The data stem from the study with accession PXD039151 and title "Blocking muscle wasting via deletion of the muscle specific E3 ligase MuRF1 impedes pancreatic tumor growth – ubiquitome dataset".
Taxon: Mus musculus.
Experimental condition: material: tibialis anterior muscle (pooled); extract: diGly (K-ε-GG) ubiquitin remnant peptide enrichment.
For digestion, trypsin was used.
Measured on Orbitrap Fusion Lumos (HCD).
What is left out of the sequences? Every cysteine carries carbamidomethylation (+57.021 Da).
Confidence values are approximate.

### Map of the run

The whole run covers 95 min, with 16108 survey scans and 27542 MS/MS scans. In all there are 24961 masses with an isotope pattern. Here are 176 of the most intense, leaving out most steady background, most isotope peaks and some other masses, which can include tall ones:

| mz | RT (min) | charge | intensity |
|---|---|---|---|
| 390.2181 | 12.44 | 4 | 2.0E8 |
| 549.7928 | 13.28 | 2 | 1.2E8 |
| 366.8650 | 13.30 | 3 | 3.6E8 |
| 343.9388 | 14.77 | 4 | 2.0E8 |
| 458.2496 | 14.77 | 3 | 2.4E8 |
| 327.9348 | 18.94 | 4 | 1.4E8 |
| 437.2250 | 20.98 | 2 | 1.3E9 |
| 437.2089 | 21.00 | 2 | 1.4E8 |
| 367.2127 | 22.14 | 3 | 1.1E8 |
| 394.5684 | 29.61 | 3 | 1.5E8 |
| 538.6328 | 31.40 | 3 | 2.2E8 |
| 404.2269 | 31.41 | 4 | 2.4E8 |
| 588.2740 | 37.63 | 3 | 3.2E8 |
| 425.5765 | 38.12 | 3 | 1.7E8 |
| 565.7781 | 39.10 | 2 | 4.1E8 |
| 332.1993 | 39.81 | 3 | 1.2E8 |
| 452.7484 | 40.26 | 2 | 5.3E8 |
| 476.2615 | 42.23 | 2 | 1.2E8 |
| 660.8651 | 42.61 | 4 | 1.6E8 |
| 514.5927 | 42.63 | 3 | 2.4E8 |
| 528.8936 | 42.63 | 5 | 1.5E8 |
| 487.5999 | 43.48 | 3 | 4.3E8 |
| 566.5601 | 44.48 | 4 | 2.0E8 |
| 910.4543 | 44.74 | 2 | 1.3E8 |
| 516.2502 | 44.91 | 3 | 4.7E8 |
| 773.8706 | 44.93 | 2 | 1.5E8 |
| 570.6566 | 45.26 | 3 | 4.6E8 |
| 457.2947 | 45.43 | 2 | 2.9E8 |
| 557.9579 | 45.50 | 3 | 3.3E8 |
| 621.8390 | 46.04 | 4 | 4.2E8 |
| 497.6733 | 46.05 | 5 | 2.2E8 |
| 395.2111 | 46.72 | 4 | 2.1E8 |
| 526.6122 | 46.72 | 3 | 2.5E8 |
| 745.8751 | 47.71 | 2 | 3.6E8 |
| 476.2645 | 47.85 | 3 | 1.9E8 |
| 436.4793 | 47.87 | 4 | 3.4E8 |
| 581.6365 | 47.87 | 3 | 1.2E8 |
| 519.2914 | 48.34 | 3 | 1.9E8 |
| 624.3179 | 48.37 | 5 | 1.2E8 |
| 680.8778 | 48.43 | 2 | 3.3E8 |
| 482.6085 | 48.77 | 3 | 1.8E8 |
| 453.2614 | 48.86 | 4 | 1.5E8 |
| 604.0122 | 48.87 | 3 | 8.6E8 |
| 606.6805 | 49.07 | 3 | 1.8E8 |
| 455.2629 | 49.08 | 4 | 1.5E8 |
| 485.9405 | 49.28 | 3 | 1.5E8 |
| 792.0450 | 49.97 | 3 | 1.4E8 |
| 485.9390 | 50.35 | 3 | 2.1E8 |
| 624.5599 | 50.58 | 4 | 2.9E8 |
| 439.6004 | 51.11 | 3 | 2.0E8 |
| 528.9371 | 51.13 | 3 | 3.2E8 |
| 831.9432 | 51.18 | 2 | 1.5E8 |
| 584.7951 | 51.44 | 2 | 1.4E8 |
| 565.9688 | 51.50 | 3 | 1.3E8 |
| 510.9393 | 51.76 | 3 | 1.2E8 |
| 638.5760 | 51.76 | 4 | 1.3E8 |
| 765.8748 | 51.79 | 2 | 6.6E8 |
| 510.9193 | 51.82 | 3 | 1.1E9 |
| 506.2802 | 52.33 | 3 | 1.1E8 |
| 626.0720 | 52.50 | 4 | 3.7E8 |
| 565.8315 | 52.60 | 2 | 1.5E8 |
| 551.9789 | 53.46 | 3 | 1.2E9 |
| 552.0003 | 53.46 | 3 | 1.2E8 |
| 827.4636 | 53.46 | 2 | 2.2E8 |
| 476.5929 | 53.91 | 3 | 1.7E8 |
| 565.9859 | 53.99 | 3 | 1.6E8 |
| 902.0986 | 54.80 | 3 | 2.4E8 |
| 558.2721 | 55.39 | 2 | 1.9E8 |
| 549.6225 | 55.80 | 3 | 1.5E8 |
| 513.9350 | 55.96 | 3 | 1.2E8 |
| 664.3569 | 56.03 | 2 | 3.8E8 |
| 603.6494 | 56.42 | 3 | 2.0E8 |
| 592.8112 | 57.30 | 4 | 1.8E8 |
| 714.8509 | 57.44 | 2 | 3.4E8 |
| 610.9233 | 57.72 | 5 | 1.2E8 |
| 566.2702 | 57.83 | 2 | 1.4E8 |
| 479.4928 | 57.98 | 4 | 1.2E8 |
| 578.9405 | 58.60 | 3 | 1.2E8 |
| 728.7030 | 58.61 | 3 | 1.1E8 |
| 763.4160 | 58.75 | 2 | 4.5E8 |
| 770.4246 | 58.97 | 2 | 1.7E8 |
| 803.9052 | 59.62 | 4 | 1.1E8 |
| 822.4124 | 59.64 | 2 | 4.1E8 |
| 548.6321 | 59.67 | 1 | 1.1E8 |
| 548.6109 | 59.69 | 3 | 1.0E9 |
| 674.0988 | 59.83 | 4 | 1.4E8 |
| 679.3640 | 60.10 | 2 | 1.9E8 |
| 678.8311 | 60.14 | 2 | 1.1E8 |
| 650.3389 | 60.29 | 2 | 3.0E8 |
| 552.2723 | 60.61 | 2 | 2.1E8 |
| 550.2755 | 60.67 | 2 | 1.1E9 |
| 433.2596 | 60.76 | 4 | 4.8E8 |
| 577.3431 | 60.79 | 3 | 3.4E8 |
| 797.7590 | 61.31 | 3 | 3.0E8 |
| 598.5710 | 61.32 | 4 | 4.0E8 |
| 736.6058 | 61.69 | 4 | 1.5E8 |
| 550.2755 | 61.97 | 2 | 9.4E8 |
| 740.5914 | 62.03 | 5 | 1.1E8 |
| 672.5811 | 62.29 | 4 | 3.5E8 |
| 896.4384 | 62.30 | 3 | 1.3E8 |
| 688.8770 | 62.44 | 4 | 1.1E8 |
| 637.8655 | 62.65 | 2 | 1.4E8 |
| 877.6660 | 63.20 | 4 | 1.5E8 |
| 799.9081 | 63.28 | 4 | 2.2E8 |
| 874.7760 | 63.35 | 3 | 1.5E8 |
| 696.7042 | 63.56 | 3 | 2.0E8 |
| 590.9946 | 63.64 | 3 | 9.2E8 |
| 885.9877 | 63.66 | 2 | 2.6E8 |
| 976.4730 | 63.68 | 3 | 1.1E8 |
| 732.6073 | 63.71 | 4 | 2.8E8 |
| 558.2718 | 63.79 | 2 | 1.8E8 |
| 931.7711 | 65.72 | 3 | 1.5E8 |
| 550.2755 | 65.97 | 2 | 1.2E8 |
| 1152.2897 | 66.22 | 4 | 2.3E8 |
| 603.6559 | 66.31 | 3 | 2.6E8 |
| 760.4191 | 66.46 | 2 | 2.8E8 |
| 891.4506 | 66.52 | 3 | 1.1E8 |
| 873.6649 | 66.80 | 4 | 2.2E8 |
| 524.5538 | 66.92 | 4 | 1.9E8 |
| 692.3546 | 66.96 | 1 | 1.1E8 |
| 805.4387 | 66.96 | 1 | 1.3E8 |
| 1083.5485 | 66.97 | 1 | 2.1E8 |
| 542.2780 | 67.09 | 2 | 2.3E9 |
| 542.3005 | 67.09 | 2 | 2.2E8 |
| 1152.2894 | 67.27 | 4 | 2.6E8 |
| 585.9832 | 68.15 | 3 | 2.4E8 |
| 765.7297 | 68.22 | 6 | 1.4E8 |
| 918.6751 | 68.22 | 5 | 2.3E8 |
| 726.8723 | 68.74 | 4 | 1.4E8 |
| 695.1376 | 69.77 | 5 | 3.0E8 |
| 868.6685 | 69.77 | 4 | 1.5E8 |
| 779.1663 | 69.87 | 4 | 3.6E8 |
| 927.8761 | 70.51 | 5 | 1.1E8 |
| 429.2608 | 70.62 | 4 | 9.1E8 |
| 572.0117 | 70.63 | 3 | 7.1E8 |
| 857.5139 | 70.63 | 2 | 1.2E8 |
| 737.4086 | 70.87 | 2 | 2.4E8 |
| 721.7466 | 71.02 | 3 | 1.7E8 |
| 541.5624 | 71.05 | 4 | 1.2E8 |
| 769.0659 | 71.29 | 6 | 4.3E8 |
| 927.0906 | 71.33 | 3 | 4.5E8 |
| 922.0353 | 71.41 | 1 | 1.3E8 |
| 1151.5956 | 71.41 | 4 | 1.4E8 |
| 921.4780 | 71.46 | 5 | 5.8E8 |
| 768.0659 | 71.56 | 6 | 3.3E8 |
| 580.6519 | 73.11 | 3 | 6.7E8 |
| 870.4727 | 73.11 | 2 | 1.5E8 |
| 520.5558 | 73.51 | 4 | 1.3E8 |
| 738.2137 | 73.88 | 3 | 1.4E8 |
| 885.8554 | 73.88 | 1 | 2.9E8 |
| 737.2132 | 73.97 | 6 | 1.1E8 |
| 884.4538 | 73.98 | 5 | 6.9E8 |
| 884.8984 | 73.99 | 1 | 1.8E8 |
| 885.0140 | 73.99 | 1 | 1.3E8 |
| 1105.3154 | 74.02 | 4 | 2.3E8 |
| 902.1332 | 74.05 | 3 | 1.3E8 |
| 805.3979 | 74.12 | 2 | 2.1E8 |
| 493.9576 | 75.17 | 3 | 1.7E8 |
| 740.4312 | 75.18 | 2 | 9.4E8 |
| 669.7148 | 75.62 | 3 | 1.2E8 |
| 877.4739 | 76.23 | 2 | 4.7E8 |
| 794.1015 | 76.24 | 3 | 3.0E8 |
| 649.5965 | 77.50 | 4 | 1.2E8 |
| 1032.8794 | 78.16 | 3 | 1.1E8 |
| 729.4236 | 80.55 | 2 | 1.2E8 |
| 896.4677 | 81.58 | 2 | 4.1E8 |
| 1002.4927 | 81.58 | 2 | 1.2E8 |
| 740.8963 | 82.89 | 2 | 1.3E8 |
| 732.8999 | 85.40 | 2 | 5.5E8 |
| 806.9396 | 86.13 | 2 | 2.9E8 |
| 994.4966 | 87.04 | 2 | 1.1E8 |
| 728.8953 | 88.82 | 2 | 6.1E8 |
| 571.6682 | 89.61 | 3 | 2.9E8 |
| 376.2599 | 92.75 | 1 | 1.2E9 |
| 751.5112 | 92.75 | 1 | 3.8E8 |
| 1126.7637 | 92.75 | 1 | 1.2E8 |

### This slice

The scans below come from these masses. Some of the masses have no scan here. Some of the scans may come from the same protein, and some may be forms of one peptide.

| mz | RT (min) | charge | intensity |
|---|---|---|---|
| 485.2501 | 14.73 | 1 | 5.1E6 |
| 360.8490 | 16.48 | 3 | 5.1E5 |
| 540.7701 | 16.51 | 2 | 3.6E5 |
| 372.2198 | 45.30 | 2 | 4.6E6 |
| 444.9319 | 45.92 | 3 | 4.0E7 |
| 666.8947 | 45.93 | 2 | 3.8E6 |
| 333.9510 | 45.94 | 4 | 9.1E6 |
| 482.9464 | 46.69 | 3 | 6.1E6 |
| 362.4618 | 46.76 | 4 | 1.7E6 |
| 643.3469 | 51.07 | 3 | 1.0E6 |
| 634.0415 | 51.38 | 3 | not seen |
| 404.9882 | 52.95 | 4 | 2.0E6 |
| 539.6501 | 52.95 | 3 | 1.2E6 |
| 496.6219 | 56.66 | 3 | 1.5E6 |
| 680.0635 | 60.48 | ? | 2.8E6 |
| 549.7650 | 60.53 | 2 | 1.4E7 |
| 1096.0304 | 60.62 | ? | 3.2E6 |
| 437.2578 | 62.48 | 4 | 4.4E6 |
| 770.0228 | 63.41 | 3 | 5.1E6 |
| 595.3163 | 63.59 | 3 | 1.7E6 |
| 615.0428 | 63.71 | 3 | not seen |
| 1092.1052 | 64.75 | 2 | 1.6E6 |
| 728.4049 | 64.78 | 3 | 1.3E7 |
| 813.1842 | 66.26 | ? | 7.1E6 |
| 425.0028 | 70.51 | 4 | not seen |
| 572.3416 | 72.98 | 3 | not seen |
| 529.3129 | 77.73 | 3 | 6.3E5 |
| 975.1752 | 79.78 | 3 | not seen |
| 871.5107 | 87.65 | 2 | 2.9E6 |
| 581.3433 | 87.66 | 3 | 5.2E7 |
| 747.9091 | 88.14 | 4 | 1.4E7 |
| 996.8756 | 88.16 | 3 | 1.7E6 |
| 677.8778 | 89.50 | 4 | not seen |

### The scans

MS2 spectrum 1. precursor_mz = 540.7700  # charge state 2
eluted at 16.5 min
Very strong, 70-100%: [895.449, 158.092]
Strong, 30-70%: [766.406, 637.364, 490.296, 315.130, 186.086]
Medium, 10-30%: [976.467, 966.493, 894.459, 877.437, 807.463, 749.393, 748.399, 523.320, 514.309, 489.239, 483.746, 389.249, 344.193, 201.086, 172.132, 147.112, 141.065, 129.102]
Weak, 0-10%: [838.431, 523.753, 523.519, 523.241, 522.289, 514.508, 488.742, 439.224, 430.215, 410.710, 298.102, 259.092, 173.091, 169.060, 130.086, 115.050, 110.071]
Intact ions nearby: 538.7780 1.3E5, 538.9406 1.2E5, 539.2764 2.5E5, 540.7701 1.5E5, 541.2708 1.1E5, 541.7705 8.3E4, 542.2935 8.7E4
Plausible peptides:
  NAEEFTK[GG]K (very strong)
Peak identities:
147.112  y1
389.249  y2
490.296  y3
637.364  y4
766.406  y5
895.449  y6
966.493  y7
483.746  y7++
186.086  b2
315.130  b3
129.102  y1-H2O
130.086  y1-NH3
748.399  y5-H2O
877.437  y6-H2O
439.224  y6-H2O++
169.060  b2-NH3
298.102  b3-NH3
158.092  a2
173.091  internal AE-CO
201.086  internal AE
259.092  internal EE
344.193  internal TK[GG]

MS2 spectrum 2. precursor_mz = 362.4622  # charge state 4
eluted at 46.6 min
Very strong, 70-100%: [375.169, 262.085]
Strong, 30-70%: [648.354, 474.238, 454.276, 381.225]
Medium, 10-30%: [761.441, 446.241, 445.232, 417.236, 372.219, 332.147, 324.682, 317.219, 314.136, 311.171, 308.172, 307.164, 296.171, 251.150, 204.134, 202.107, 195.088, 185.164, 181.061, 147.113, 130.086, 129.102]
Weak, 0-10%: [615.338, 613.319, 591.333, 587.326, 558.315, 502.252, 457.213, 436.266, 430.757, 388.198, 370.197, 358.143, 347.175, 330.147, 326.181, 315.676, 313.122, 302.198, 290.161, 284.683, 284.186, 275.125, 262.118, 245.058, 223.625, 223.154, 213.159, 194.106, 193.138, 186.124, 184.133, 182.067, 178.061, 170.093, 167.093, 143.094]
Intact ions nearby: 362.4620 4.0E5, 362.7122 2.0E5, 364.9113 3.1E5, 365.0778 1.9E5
Plausible peptides:
  NM[Oxidation]IVIVLGHHLGK (very strong)
Peak identities:
147.113  y1
204.134  y2
317.219  y3
454.276  y4
591.333  y5
296.171  y5++
648.354  y6
324.682  y6++
761.441  y7
381.225  y7++
430.757  y8++
262.085  b2
375.169  b3
474.238  b4
587.326  b5
129.102  y1-H2O
130.086  y1-NH3
186.124  y2-H2O
436.266  y4-H2O
245.058  b2-NH3
311.171  b3-CH4SO
358.143  b3-NH3
457.213  b4-NH3
347.175  a3
446.241  a4
167.093  internal GH-CO
185.164  internal IV-CO
195.088  internal GH
213.159  internal IV
223.154  internal HL-CO
251.150  internal HL
275.125  internal HH
308.172  internal LGH
332.147  internal GHH
445.232  internal LGHH

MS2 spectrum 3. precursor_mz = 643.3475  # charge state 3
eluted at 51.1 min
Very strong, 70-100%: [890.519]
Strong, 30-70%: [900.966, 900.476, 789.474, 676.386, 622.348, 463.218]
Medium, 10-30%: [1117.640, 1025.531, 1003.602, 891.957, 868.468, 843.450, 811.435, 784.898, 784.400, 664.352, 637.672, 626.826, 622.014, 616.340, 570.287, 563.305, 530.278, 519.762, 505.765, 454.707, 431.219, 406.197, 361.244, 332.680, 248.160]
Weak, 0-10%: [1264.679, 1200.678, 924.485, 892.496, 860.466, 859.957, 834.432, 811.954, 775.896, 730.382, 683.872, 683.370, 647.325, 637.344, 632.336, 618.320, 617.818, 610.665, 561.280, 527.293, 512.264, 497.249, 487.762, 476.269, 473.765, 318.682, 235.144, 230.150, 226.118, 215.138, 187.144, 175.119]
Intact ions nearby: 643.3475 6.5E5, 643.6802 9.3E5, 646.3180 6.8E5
Plausible peptides:
  KNGGLGHM[Oxidation]NITLLSDITK (very strong)
Peak identities:
248.160  y2
361.244  y3
476.269  y4
563.305  y5
676.386  y6
789.474  y7
890.519  y8
1003.602  y9
1117.640  y10
1264.679  y11
843.450  y16++
900.476  y17++
527.293  b6
664.352  b7
332.680  b7++
406.197  b8++
463.218  b9++
519.762  b10++
570.287  b11++
626.826  b12++
683.370  b13++
784.400  b15++
230.150  y2-H2O
1200.678  y11-CH4SO
834.432  y16-H2O++
868.468  y17-CH4SO++
891.957  y17-NH3++
226.118  b2-NH3
647.325  b7-NH3
454.707  b9-NH3++
561.280  b11-H2O++
617.818  b12-H2O++
618.320  b12-NH3++
622.014  precursor-CH4SO+++
637.344  precursor-H2O+++
637.672  precursor-NH3+++
187.144  internal IT-CO
215.138  internal IT
622.348  precursor-CH4SO+++ M+1
683.872  b13++ M+1
784.898  b15++ M+1

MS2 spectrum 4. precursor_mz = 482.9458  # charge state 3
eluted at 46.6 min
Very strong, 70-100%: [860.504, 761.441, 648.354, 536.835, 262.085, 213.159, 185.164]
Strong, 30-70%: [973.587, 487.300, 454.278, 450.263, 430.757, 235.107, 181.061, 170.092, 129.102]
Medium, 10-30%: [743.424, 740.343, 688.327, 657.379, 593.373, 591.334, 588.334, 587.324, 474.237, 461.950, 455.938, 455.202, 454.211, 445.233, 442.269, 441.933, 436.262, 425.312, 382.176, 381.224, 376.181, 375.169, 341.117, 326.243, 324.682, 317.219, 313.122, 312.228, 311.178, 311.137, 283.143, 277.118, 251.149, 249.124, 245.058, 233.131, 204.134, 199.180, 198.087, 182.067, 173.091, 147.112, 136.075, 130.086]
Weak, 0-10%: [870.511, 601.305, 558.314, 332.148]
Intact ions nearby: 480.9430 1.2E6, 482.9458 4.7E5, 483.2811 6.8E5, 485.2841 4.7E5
The same neutral mass as scan 2, in a different charge state and at about the same time. Shared peaks include that scan's y3, y4, y5, y6, y6++, y7, y7++ and y8++.
Plausible peptides:
  NM[Oxidation]IVIVLGHHLGK (very strong)
Peak identities:
147.112  y1
204.134  y2
317.219  y3
454.278  y4
591.334  y5
648.354  y6
324.682  y6++
761.441  y7
381.224  y7++
860.504  y8
430.757  y8++
973.587  y9
487.300  y9++
536.835  y10++
593.373  y11++
262.085  b2
375.169  b3
474.237  b4
587.324  b5
129.102  y1-H2O
130.086  y1-NH3
436.262  y4-H2O
198.087  b2-CH4SO
245.058  b2-NH3
185.164  internal IV-CO
213.159  internal IV
251.149  internal HL
312.228  internal VIV
326.243  internal IVI
332.148  internal GHH
425.312  internal IVIV
445.233  internal LGHH

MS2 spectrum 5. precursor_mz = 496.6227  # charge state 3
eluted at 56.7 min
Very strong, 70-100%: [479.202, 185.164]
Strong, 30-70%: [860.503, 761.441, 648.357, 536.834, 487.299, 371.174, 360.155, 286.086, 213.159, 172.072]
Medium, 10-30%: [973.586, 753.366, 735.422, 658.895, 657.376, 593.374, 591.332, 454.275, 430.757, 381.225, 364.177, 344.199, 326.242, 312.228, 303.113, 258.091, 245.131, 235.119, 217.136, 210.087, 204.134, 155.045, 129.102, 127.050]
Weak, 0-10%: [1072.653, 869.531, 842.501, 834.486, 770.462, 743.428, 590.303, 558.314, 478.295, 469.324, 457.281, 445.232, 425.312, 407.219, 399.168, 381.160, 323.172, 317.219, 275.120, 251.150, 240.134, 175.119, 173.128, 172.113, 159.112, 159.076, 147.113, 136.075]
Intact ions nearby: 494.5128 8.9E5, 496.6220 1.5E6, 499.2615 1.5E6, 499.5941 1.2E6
Relative to scan 2, the neutral mass is about 41.03 Da heavier. The peaks in common include that scan's y2, y3, y4, y5, y6, y7, y7++ and y8++. Shifted by that mass: scan 2's b2 to 303.113 (b3 here).
Plausible peptides:
  GNMIVIVLGHHLGK (very strong)
Peak identities:
147.113  y1
204.134  y2
317.219  y3
159.112  y3++
454.275  y4
591.332  y5
648.357  y6
761.441  y7
381.225  y7++
860.503  y8
430.757  y8++
973.586  y9
487.299  y9++
1072.653  y10
536.834  y10++
593.374  y11++
658.895  y12++
172.072  b2
303.113  b3
129.102  y1-H2O
155.045  b2-NH3
286.086  b3-NH3
399.168  b4-NH3
275.120  a3
185.164  internal IV-CO
213.159  internal IV
217.136  internal MI-CO
245.131  internal MI
251.150  internal HL
312.228  internal VIV
326.242  internal IVI
344.199  internal MIV
425.312  internal IVIV
445.232  internal LGHH
457.281  internal MIVI

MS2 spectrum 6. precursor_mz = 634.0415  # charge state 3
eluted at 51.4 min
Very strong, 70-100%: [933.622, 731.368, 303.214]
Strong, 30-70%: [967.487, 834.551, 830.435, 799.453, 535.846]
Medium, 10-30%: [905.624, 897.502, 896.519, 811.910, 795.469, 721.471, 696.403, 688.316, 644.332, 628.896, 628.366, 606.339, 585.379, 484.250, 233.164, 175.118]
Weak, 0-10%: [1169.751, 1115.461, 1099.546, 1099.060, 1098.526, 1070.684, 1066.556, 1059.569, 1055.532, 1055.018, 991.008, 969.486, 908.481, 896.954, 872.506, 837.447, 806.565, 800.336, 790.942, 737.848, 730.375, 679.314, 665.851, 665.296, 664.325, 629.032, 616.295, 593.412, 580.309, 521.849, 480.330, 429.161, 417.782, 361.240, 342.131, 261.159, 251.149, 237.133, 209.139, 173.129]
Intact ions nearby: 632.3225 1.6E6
Plausible peptides:
  RPLILQLVHVSPEDKR (very strong)
Peak identities:
175.118  y1
303.214  y2
644.332  y5
731.368  y6
830.435  y7
967.487  y8
484.250  y8++
1066.556  y9
872.506  y15++
480.330  b4
593.412  b5
721.471  b6
361.240  b6++
834.551  b7
417.782  b7++
933.622  b8
1070.684  b9
535.846  b9++
1169.751  b10
585.379  b10++
628.896  b11++
799.453  b14++
237.133  b2-NH3
790.942  b14-NH3++
806.565  a7
905.624  a8
628.366  precursor-NH3+++
342.131  internal PED
429.161  internal SPED

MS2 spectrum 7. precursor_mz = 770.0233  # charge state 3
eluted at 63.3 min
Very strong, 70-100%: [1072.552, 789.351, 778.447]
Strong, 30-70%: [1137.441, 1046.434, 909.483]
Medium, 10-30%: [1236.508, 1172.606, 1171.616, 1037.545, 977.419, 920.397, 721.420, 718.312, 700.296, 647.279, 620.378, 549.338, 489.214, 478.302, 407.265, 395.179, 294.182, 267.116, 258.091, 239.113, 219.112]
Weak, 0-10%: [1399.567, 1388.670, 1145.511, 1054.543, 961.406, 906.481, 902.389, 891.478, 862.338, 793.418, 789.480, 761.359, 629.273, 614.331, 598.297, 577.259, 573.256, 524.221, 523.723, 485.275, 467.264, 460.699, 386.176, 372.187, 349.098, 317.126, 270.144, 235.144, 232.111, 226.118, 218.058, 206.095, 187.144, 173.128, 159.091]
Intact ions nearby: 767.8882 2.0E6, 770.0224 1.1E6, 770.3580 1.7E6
Plausible peptides:
  THSYGTAAMGCVYMGTAAALFK (very strong)
Peak identities:
294.182  y2
407.265  y3
478.302  y4
549.338  y5
620.378  y6
721.420  y7
778.447  y8
909.483  y9
1072.552  y10
1171.616  y11
1388.670  y13
239.113  b2
489.214  b4
647.279  b6
718.312  b7
789.351  b8
395.179  b8++
920.397  b9
460.699  b9++
977.419  b10
1137.441  b11
1236.508  b12
1399.567  b13
700.296  b13++
891.478  y9-H2O
1054.543  y10-H2O
629.273  b6-H2O
386.176  b8-H2O++
902.389  b9-H2O
761.359  a8
218.058  internal GC
317.126  internal GCV
349.098  internal MGC

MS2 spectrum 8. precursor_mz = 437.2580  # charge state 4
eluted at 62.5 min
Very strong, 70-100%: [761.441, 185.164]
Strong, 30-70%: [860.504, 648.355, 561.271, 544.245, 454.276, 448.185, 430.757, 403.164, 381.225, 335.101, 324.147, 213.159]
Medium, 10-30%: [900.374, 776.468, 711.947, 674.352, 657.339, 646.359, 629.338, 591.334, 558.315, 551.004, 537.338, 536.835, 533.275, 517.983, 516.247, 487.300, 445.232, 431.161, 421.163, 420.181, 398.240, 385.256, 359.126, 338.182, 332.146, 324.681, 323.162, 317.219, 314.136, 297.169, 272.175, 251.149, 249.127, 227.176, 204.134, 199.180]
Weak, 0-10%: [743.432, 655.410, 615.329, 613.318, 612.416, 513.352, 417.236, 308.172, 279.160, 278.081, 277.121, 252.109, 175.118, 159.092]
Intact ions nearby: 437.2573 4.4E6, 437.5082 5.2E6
Compared with scan 5, the neutral mass is about 258.16 Da heavier. Recurring here: scan 5's y5, y6, y7, y7++, y8, y8++, y9++ and y10++. Shifted by that mass: that scan's b3 to 561.271 (b5 here).
Plausible peptides:
  LLGNM[Dioxidation]IVIVLGHHLGK (strong)
Peak identities:
204.134  y2
317.219  y3
454.276  y4
591.334  y5
648.355  y6
324.681  y6++
761.441  y7
381.225  y7++
860.504  y8
430.757  y8++
487.300  y9++
536.835  y10++
227.176  b2
398.240  b4
561.271  b5
674.352  b6
544.245  b5-NH3
199.180  a2
533.275  a5
646.359  a6
185.164  internal IV-CO
213.159  internal IV
249.127  internal M[Dioxidation]I-CO
251.149  internal HL
277.121  internal M[Dioxidation]I
278.081  internal NM[Dioxidation]
308.172  internal LGH
332.146  internal GHH
335.101  internal GNM[Dioxidation]
445.232  internal LGHH
448.185  internal LGNM[Dioxidation]
537.338  y10++ M+1

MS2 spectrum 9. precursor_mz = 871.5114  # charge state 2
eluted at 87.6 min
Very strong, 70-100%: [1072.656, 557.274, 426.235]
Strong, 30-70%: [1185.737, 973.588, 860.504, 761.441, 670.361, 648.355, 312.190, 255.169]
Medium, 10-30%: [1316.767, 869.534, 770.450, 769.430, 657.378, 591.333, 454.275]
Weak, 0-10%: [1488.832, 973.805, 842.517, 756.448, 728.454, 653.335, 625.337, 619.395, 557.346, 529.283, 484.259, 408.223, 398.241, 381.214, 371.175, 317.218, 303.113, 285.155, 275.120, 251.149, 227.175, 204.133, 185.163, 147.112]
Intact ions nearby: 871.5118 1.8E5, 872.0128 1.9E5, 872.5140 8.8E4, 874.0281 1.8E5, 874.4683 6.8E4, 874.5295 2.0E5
Against scan 8, the neutral mass is about 3.99 Da lighter. The peaks in common include that scan's y2, y3, y4, y5, y6, y7 and y8. Moved by the same mass: scan 8's b5 to 557.274, b6 to 670.361.
Plausible peptides:
  [Formyl]-LLGNMIVIVLGHHLGK (strong)
Peak identities:
147.112  y1
204.133  y2
317.218  y3
454.275  y4
591.333  y5
648.355  y6
761.441  y7
860.504  y8
973.588  y9
1072.656  y10
1185.737  y11
1316.767  y12
255.169  b2
312.190  b3
426.235  b4
557.274  b5
670.361  b6
769.430  b7
408.223  b4-H2O
653.335  b6-NH3
227.175  a2
398.241  a4
251.149  internal HL
285.155  internal LGN
303.113  internal GNM

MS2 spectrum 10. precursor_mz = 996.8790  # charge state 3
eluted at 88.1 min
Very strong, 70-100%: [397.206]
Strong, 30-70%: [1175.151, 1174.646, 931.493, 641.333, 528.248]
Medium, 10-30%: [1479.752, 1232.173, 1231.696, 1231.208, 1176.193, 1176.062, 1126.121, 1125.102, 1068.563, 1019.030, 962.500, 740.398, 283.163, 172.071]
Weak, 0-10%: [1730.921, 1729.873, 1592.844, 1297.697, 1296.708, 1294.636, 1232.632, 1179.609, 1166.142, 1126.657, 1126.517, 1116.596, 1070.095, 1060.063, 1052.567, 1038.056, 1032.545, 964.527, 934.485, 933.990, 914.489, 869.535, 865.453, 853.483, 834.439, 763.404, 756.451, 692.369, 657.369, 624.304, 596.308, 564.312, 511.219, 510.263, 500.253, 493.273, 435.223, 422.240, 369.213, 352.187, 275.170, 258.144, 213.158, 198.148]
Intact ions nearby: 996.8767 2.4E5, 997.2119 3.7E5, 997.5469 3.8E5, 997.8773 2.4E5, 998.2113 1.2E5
Plausible peptides:
  LLGN[Ammonia-loss]M[Oxidation]IVIVLGHHLGKDFTPAAQAAFQK (moderate)
Peak identities:
275.170  y2
422.240  y3
493.273  y4
564.312  y5
692.369  y6
763.404  y7
834.439  y8
931.493  y9
1032.545  y10
1179.609  y11
1294.636  y12
1479.752  y14
1592.844  y15
1729.873  y16
865.453  y16++
933.990  y17++
962.500  y18++
1019.030  y19++
1068.563  y20++
1125.102  y21++
1174.646  y22++
1231.208  y23++
528.248  b5
641.333  b6
740.398  b7
853.483  b8
258.144  y2-NH3
1060.063  y20-NH3++
1116.596  y21-NH3++
1166.142  y22-NH3++
511.219  b5-NH3
624.304  b6-NH3
500.253  a5
213.158  internal IV
510.263  internal PAAQAA
934.485  y17++ M+1
1175.151  y22++ M+1

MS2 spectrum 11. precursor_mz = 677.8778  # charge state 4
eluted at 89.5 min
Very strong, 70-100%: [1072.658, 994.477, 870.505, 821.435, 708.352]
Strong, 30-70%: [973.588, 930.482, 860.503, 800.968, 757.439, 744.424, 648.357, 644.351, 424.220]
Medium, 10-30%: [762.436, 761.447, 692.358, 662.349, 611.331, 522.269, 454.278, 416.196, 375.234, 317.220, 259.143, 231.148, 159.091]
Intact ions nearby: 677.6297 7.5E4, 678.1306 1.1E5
Against scan 5, this peptide measures about 1220.64 Da heavier. Recurring here: that scan's y3, y4, y6, y7, y8, y9 and y10.
Plausible peptides:
  HVDPENFRLLGNMIVIVLGHHLGK (strong)
Peak identities:
317.220  y3
454.278  y4
648.357  y6
761.447  y7
860.503  y8
973.588  y9
1072.658  y10
744.424  y14++
800.968  y15++
611.331  b10++
416.196  internal LGNM

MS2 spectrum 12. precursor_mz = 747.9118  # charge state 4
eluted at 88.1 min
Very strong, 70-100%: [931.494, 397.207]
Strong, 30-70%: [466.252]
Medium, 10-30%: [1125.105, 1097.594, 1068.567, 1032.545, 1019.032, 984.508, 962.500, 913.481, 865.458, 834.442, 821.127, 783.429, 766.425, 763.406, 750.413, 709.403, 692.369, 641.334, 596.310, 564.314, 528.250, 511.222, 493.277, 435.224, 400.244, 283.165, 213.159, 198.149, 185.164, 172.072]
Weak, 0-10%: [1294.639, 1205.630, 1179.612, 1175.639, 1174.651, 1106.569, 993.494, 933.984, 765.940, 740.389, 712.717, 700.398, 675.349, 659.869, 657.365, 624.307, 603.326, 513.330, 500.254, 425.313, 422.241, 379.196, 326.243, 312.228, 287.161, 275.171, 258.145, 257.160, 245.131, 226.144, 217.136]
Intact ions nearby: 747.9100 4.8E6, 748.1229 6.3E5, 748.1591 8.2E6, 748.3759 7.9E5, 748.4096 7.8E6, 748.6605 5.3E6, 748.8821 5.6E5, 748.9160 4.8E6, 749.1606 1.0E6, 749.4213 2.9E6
Plausible peptides:
  LLGN[Ammonia-loss]M[Oxidation]IVIVLGHHLGKDFTPAAQAAFQK (moderate)
Peak identities:
275.171  y2
422.241  y3
493.277  y4
564.314  y5
692.369  y6
763.406  y7
834.442  y8
931.494  y9
466.252  y9++
1032.545  y10
1179.612  y11
1294.639  y12
865.458  y16++
933.984  y17++
962.500  y18++
1019.032  y19++
1068.567  y20++
712.717  y20+++
1125.105  y21++
750.413  y21+++
1174.651  y22++
783.429  y22+++
821.127  y23+++
528.250  b5
641.334  b6
740.389  b7
766.425  b22+++
257.160  y2-H2O
258.145  y2-NH3
675.349  y6-NH3
511.222  b5-NH3
624.307  b6-NH3
500.254  a5
185.164  internal IV-CO
213.159  internal IV
312.228  internal VIV
326.243  internal IVI
425.313  internal IVIV

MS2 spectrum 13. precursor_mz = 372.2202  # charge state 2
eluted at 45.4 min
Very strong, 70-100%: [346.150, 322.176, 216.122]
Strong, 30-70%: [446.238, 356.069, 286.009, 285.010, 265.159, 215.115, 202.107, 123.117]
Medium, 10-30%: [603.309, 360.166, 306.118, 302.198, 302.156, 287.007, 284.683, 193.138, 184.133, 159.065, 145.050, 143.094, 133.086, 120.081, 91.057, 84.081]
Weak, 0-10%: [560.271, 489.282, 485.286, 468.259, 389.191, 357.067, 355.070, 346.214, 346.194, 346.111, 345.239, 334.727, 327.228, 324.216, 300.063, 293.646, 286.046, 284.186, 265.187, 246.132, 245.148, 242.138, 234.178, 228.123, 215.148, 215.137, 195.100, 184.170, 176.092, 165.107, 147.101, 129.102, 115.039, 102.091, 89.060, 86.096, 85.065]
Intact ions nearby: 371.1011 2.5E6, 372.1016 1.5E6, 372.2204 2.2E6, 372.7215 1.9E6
Plausible peptides: no peptide assigned

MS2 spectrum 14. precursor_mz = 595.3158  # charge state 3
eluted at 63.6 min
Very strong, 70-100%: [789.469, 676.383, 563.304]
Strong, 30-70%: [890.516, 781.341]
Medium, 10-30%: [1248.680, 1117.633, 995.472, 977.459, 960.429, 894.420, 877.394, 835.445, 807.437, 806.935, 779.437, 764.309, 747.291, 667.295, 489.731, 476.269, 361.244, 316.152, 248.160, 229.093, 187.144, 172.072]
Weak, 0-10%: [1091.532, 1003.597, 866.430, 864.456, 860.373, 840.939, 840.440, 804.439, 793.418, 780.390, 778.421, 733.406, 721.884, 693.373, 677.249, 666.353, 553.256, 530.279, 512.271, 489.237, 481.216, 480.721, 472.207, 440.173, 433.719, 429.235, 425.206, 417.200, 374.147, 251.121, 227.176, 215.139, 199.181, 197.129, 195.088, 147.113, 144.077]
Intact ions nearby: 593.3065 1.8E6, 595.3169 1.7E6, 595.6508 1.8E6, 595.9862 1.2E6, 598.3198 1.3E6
Compared with scan 3, this peptide measures about 144.10 Da lighter. Recurring here: scan 3's y3, y4, y5, y6, y7, y8, y9 and y10.
Plausible peptides:
  NGGLGHMNITLLSDITK (very strong)
Peak identities:
147.113  y1
248.160  y2
361.244  y3
476.269  y4
563.304  y5
676.383  y6
789.469  y7
890.516  y8
1003.597  y9
1117.633  y10
1248.680  y11
693.373  y12++
721.884  y13++
778.421  y14++
806.935  y15++
835.445  y16++
172.072  b2
229.093  b3
667.295  b7
781.341  b8
894.420  b9
995.472  b10
764.309  b8-NH3
877.394  b9-NH3
977.459  b10-H2O
489.237  b10-H2O++
489.731  b10-NH3++
1091.532  b11-NH3
144.077  a2
866.430  a9
187.144  internal IT-CO
195.088  internal GH
197.129  internal IT-H2O
199.181  internal LL-CO
215.139  internal IT
227.176  internal LL
316.152  internal LSD
429.235  internal LLSD
440.173  internal GHMN
807.437  y15++ M+1

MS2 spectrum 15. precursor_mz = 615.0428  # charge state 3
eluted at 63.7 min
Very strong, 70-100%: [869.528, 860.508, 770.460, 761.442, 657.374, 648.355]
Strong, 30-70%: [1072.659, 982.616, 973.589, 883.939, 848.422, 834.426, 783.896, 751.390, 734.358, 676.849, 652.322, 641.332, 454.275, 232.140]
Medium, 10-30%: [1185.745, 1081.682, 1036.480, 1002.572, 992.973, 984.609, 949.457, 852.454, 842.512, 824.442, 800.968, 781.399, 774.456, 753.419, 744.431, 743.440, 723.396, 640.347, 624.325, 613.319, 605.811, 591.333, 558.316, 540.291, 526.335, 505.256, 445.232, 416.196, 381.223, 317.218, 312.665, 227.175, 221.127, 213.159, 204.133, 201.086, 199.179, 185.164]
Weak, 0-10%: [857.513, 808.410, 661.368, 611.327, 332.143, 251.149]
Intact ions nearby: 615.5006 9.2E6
Plausible peptides:
  RLLGSMIVIVLGHHLGK (very strong)
Peak identities:
204.133  y2
317.218  y3
454.275  y4
591.333  y5
648.355  y6
761.442  y7
381.223  y7++
860.508  y8
973.589  y9
1072.659  y10
1185.745  y11
332.143  internal GHH
445.232  internal LGHH

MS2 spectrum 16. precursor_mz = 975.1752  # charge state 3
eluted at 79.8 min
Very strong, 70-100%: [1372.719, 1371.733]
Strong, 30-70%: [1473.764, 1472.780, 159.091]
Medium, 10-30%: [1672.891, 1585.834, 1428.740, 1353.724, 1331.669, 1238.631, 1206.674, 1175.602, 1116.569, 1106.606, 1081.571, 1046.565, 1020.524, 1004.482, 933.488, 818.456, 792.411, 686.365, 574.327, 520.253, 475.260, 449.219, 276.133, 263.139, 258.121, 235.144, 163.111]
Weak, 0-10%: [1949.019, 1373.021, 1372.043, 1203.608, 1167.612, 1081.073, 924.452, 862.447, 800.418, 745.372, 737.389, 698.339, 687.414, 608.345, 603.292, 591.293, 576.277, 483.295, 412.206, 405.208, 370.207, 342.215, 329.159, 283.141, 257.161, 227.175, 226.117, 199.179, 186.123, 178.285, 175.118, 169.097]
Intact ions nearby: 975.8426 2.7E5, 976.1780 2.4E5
Plausible peptides:
  YVWAATAGGVFQSITPVEIDMIVGKDR (very strong)
Peak identities:
175.118  y1
475.260  y4
574.327  y5
687.414  y6
818.456  y7
933.488  y8
1046.565  y9
1175.602  y10
1371.733  y12
686.365  y12++
1472.780  y13
1585.834  y14
1672.891  y15
1081.073  y20++
1116.569  y21++
263.139  b2
449.219  b3
520.253  b4
591.293  b5
1353.724  y12-H2O
745.372  b7-H2O
235.144  a2
186.123  internal GK
276.133  internal FQ
329.159  internal WAA
159.091  W immonium
1081.571  y20++ M+1

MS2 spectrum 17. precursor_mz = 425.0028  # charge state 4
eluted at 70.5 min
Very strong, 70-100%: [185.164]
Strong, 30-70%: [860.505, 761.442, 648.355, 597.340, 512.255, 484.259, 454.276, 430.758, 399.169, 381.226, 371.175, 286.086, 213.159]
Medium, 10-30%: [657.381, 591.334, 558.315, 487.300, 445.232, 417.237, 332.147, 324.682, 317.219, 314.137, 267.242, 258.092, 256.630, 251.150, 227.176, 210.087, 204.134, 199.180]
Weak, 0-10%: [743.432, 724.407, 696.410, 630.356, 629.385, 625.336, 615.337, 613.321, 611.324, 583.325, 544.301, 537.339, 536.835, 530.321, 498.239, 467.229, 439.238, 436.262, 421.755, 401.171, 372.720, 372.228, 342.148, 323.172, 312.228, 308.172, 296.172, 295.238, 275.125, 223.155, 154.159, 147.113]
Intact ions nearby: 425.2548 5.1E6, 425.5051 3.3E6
Against scan 9, the neutral mass is about 45.03 Da lighter. Recurring here: that scan's y1, y2, y3, y4, y5, y6, y7 and y8. Shifted by that mass: that scan's b5 to 512.255, b6 to 625.336, b7 to 724.407.
Plausible peptides:
  LLGN[Ammonia-loss]MIVIVLGHHLGK (moderate)
Peak identities:
147.113  y1
204.134  y2
317.219  y3
454.276  y4
591.334  y5
296.172  y5++
648.355  y6
324.682  y6++
761.442  y7
381.226  y7++
860.505  y8
430.758  y8++
487.300  y9++
536.835  y10++
227.176  b2
512.255  b5
625.336  b6
724.407  b7
199.180  a2
484.259  a5
597.340  a6
696.410  a7
286.086  internal GN[Ammonia-loss]M
308.172  internal LGH
312.228  internal VIV
332.147  internal GHH
342.148  internal N[Ammonia-loss]MI
399.169  internal LGN[Ammonia-loss]M
445.232  internal LGHH
537.339  y10++ M+1

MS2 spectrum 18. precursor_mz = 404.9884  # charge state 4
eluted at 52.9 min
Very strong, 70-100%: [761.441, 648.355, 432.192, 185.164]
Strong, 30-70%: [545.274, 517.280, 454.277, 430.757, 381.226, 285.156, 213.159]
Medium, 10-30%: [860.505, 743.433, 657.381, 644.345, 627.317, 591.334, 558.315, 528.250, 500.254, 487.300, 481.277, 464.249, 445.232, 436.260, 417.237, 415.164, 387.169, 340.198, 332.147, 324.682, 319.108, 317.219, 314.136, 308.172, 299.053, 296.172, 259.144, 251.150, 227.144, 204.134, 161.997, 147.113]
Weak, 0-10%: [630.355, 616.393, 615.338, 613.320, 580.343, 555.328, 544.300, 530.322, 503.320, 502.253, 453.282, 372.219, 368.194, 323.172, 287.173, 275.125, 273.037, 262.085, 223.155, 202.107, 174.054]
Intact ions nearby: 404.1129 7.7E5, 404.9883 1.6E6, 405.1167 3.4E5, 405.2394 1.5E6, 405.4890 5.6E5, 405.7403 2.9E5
Against scan 2, the neutral mass is about 170.10 Da heavier. Shared peaks include that scan's y4, y5, y5++, y6, y6++, y7, y7++ and y8++. Shifted by that mass: that scan's b2 to 432.192 (b4 here), b3 to 545.274 (b5 here), b4 to 644.345 (b6 here).
Plausible peptides:
  LGNM[Oxidation]IVIVLGHHLGK (very strong)
Peak identities:
147.113  y1
204.134  y2
317.219  y3
454.277  y4
591.334  y5
296.172  y5++
648.355  y6
324.682  y6++
761.441  y7
381.226  y7++
860.505  y8
430.757  y8++
487.300  y9++
285.156  b3
432.192  b4
545.274  b5
644.345  b6
368.194  b4-CH4SO
415.164  b4-NH3
481.277  b5-CH4SO
528.250  b5-NH3
580.343  b6-CH4SO
627.317  b6-NH3
517.280  a5
185.164  internal IV-CO
213.159  internal IV
223.155  internal HL-CO
251.150  internal HL
262.085  internal NM[Oxidation]
275.125  internal HH
308.172  internal LGH
319.108  internal GNM[Oxidation]
332.147  internal GHH
445.232  internal LGHH

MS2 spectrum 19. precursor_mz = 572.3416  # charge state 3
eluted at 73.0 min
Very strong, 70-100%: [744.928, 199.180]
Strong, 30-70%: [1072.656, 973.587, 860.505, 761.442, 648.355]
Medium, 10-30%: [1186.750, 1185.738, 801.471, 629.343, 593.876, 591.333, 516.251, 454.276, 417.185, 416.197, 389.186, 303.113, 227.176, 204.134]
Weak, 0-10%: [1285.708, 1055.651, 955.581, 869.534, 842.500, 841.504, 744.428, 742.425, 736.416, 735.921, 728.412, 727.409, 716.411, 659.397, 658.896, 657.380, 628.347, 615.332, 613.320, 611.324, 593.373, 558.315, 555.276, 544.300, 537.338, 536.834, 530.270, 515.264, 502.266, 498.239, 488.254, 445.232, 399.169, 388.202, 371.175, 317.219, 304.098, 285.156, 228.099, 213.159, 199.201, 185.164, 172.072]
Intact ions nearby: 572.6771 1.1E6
Compared with scan 15, this peptide measures about 128.10 Da lighter. Shared peaks include scan 15's y4, y5, y6, y7, y8, y9, y10 and y11.
Plausible peptides:
  LLGS[Formyl]MIVIVLGHHLGK (strong)
Peak identities:
204.134  y2
317.219  y3
454.276  y4
591.333  y5
648.355  y6
761.442  y7
860.505  y8
973.587  y9
1072.656  y10
536.834  y10++
1185.738  y11
593.373  y11++
658.896  y12++
716.411  y13++
744.928  y14++
801.471  y15++
227.176  b2
530.270  b5
742.425  b7
744.428  y7-NH3
1055.651  y10-NH3
735.921  y14-H2O++
736.416  y14-NH3++
199.180  a2
502.266  a5
185.164  internal IV-CO
213.159  internal IV
304.098  internal GS[Formyl]M
445.232  internal LGHH
537.338  y10++ M+1
593.876  y11++ M+1
1186.750  y11 M+1

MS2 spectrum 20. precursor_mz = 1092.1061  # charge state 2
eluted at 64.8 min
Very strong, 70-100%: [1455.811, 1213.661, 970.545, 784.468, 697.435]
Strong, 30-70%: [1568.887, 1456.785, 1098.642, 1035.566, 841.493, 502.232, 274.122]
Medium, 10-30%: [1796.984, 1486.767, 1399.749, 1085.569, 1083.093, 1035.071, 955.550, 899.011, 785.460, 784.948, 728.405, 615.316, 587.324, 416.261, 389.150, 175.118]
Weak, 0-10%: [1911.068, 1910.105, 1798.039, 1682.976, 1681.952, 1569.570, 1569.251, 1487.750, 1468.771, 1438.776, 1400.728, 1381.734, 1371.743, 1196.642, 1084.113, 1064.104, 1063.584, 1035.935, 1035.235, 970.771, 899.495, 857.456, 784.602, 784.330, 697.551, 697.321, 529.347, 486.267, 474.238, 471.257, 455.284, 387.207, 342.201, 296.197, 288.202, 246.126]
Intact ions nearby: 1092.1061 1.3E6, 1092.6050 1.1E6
Plausible peptides:
  ICLDILK[GG]DKWSPALQIR (very strong)
Peak identities:
175.118  y1
288.202  y2
416.261  y3
529.347  y4
697.435  y6
784.468  y7
1098.642  y9
1455.811  y11
1568.887  y12
784.948  y12++
1681.952  y13
841.493  y13++
1796.984  y14
899.011  y14++
1910.105  y15
955.550  y15++
1035.566  y16++
274.122  b2
387.207  b3
502.232  b4
615.316  b5
728.405  b6
970.545  b7
1085.569  b8
1213.661  b9
1399.749  b10
1486.767  b11
1438.776  y11-NH3
1196.642  b9-NH3
1381.734  b10-H2O
1468.771  b11-H2O
246.126  a2
474.238  a4
587.324  a5
1371.743  a10
1083.093  precursor-H2O++
342.201  internal LDI
389.150  internal CLD
455.284  internal LDIL
471.257  internal LK[GG]D
486.267  internal K[GG]DK

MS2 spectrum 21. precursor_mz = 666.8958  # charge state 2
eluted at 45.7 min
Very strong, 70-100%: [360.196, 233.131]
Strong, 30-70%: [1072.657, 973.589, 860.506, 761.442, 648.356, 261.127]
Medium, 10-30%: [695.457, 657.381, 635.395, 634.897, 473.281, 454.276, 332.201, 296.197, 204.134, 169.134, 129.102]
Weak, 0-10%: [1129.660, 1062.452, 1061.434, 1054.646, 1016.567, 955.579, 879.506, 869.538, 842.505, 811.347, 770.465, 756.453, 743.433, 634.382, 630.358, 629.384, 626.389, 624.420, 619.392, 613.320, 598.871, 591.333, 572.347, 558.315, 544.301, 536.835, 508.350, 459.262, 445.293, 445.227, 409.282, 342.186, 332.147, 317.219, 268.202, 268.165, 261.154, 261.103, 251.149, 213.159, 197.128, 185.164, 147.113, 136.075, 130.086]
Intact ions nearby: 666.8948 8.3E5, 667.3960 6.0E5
Relative to scan 4, the neutral mass is about 114.04 Da lighter. The peaks in common include that scan's y3, y4, y5, y6, y7, y8, y9 and y10++. Shifted by that mass: that scan's b3 to 261.127 (b2 here), b4 to 360.196 (b3 here), b5 to 473.281 (b4 here).
Plausible peptides:
  M[Oxidation]IVIVLGHHLGK (very strong)
Peak identities:
147.113  y1
204.134  y2
317.219  y3
454.276  y4
591.333  y5
648.356  y6
761.442  y7
860.506  y8
973.589  y9
1072.657  y10
536.835  y10++
261.127  b2
360.196  b3
473.281  b4
572.347  b5
879.506  b8
1016.567  b9
1129.660  b10
129.102  y1-H2O
130.086  y1-NH3
197.128  b2-CH4SO
296.197  b3-CH4SO
342.186  b3-H2O
409.282  b4-CH4SO
508.350  b5-CH4SO
233.131  a2
332.201  a3
634.897  precursor-CH4SO++
185.164  internal IV-CO
213.159  internal IV
251.149  internal HL
332.147  internal GHH
445.227  internal LGHH
635.395  precursor-CH4SO++ M+1

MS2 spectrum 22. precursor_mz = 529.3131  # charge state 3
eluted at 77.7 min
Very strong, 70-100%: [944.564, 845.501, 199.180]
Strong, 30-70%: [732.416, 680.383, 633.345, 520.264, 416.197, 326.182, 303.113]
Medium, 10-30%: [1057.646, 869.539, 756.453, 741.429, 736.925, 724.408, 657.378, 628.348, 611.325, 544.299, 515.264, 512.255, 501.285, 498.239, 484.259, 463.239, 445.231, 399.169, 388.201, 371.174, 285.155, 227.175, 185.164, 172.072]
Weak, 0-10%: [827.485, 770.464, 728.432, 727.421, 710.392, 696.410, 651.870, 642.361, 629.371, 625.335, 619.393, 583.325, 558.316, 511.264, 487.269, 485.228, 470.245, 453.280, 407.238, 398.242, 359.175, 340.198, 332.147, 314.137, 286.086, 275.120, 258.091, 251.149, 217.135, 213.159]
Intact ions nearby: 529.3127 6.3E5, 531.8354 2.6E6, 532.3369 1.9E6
Plausible peptides:
  LLGNMIVIVLGHHLG (very strong)
Peak identities:
326.182  y3
463.239  y4
520.264  y5
633.345  y6
732.416  y7
845.501  y8
944.564  y9
1057.646  y10
651.870  y12++
680.383  y13++
736.925  y14++
227.175  b2
398.242  b4
642.361  b6
741.429  b7
445.231  y4-H2O
511.264  b5-H2O
512.255  b5-NH3
625.335  b6-NH3
724.408  b7-NH3
199.180  a2
172.072  internal GN
185.164  internal IV-CO
213.159  internal IV
251.149  internal HL
285.155  internal LGN
303.113  internal GNM
332.147  internal GHH
359.175  internal NMI
407.238  internal VLGH
416.197  internal LGNM

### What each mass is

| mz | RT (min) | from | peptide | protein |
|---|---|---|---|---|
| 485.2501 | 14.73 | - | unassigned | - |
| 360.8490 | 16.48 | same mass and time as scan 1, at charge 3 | NAEEFTK[GG]K | Ube2l3 |
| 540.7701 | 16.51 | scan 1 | NAEEFTK[GG]K | Ube2l3 |
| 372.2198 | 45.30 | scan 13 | unassigned | - |
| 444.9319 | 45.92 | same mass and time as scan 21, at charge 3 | M[Oxidation]IVIVLGHHLGK | Hbb-b1 (or a close relative) |
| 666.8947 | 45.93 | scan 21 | M[Oxidation]IVIVLGHHLGK | Hbb-b1 (or a close relative) |
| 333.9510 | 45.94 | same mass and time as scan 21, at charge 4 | M[Oxidation]IVIVLGHHLGK | Hbb-b1 (or a close relative) |
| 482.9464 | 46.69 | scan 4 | NM[Oxidation]IVIVLGHHLGK | Hbb-b1 (or a close relative) |
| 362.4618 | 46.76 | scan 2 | NM[Oxidation]IVIVLGHHLGK | Hbb-b1 (or a close relative) |
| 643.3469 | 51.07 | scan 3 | KNGGLGHM[Oxidation]NITLLSDITK | Prdx3 |
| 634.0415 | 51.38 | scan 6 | RPLILQLVHVSPEDKR | Dnm1l |
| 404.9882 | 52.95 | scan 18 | LGNM[Oxidation]IVIVLGHHLGK | Hbb-b1 (or a close relative) |
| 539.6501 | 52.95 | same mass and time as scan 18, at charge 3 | LGNM[Oxidation]IVIVLGHHLGK | Hbb-b1 (or a close relative) |
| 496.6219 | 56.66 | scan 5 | GNMIVIVLGHHLGK | Hbb-b1 (or a close relative) |
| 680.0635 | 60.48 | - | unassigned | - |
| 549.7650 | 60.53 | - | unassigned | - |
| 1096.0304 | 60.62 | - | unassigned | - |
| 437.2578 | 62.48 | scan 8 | LLGNM[Dioxidation]IVIVLGHHLGK | Hbb-b1 (or a close relative) |
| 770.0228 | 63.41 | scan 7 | THSYGTAAMGCVYMGTAAALFK | Ndufa11 |
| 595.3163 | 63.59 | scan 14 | NGGLGHMNITLLSDITK | Prdx3 |
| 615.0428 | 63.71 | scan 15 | RLLGSMIVIVLGHHLGK | a variant or close relative of Hbb-b1 |
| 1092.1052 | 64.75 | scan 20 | ICLDILK[GG]DKWSPALQIR | Ube2n |
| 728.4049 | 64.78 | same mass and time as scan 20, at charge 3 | ICLDILK[GG]DKWSPALQIR | Ube2n |
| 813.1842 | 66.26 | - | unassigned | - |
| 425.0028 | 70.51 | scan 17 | LLGN[Ammonia-loss]MIVIVLGHHLGK (uncertain) | Hbb-b1 (or a close relative), if the peptide is right |
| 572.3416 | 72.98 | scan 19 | LLGS[Formyl]MIVIVLGHHLGK | a variant or close relative of Hbb-b1 |
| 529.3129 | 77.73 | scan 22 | LLGNMIVIVLGHHLG | Hbb-b1 (or a close relative) |
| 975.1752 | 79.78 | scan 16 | YVWAATAGGVFQSITPVEIDMIVGKDR | Pfn2 |
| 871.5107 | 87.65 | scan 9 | [Formyl]-LLGNMIVIVLGHHLGK | Hbb-b1 (or a close relative) |
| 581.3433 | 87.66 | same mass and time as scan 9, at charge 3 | [Formyl]-LLGNMIVIVLGHHLGK | Hbb-b1 (or a close relative) |
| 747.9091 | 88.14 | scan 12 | LLGN[Ammonia-loss]M[Oxidation]IVIVLGHHLGKDFTPAAQAAFQK (uncertain) | Hbb-b1 (or a close relative), if the peptide is right |
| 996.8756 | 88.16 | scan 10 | LLGN[Ammonia-loss]M[Oxidation]IVIVLGHHLGKDFTPAAQAAFQK (uncertain) | Hbb-b1 (or a close relative), if the peptide is right |
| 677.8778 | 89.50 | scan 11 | HVDPENFRLLGNMIVIVLGHHLGK | Hbb-b1 (or a close relative) |

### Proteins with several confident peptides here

- Scans 2, 4, 5, 8, 9, 11, 15, 18, 19, 21 and 22: 9 peptides of Hemoglobin subunit beta-1 (Hbb-b1, P02088) or of its close relatives. Scans 10, 12 and 17 may belong here too.
- Scans 3 and 14: 2 peptides of Thioredoxin-dependent peroxide reductase, mitochondrial (Prdx3, P20108). These scans cover residues 150-167 of its 257 residues.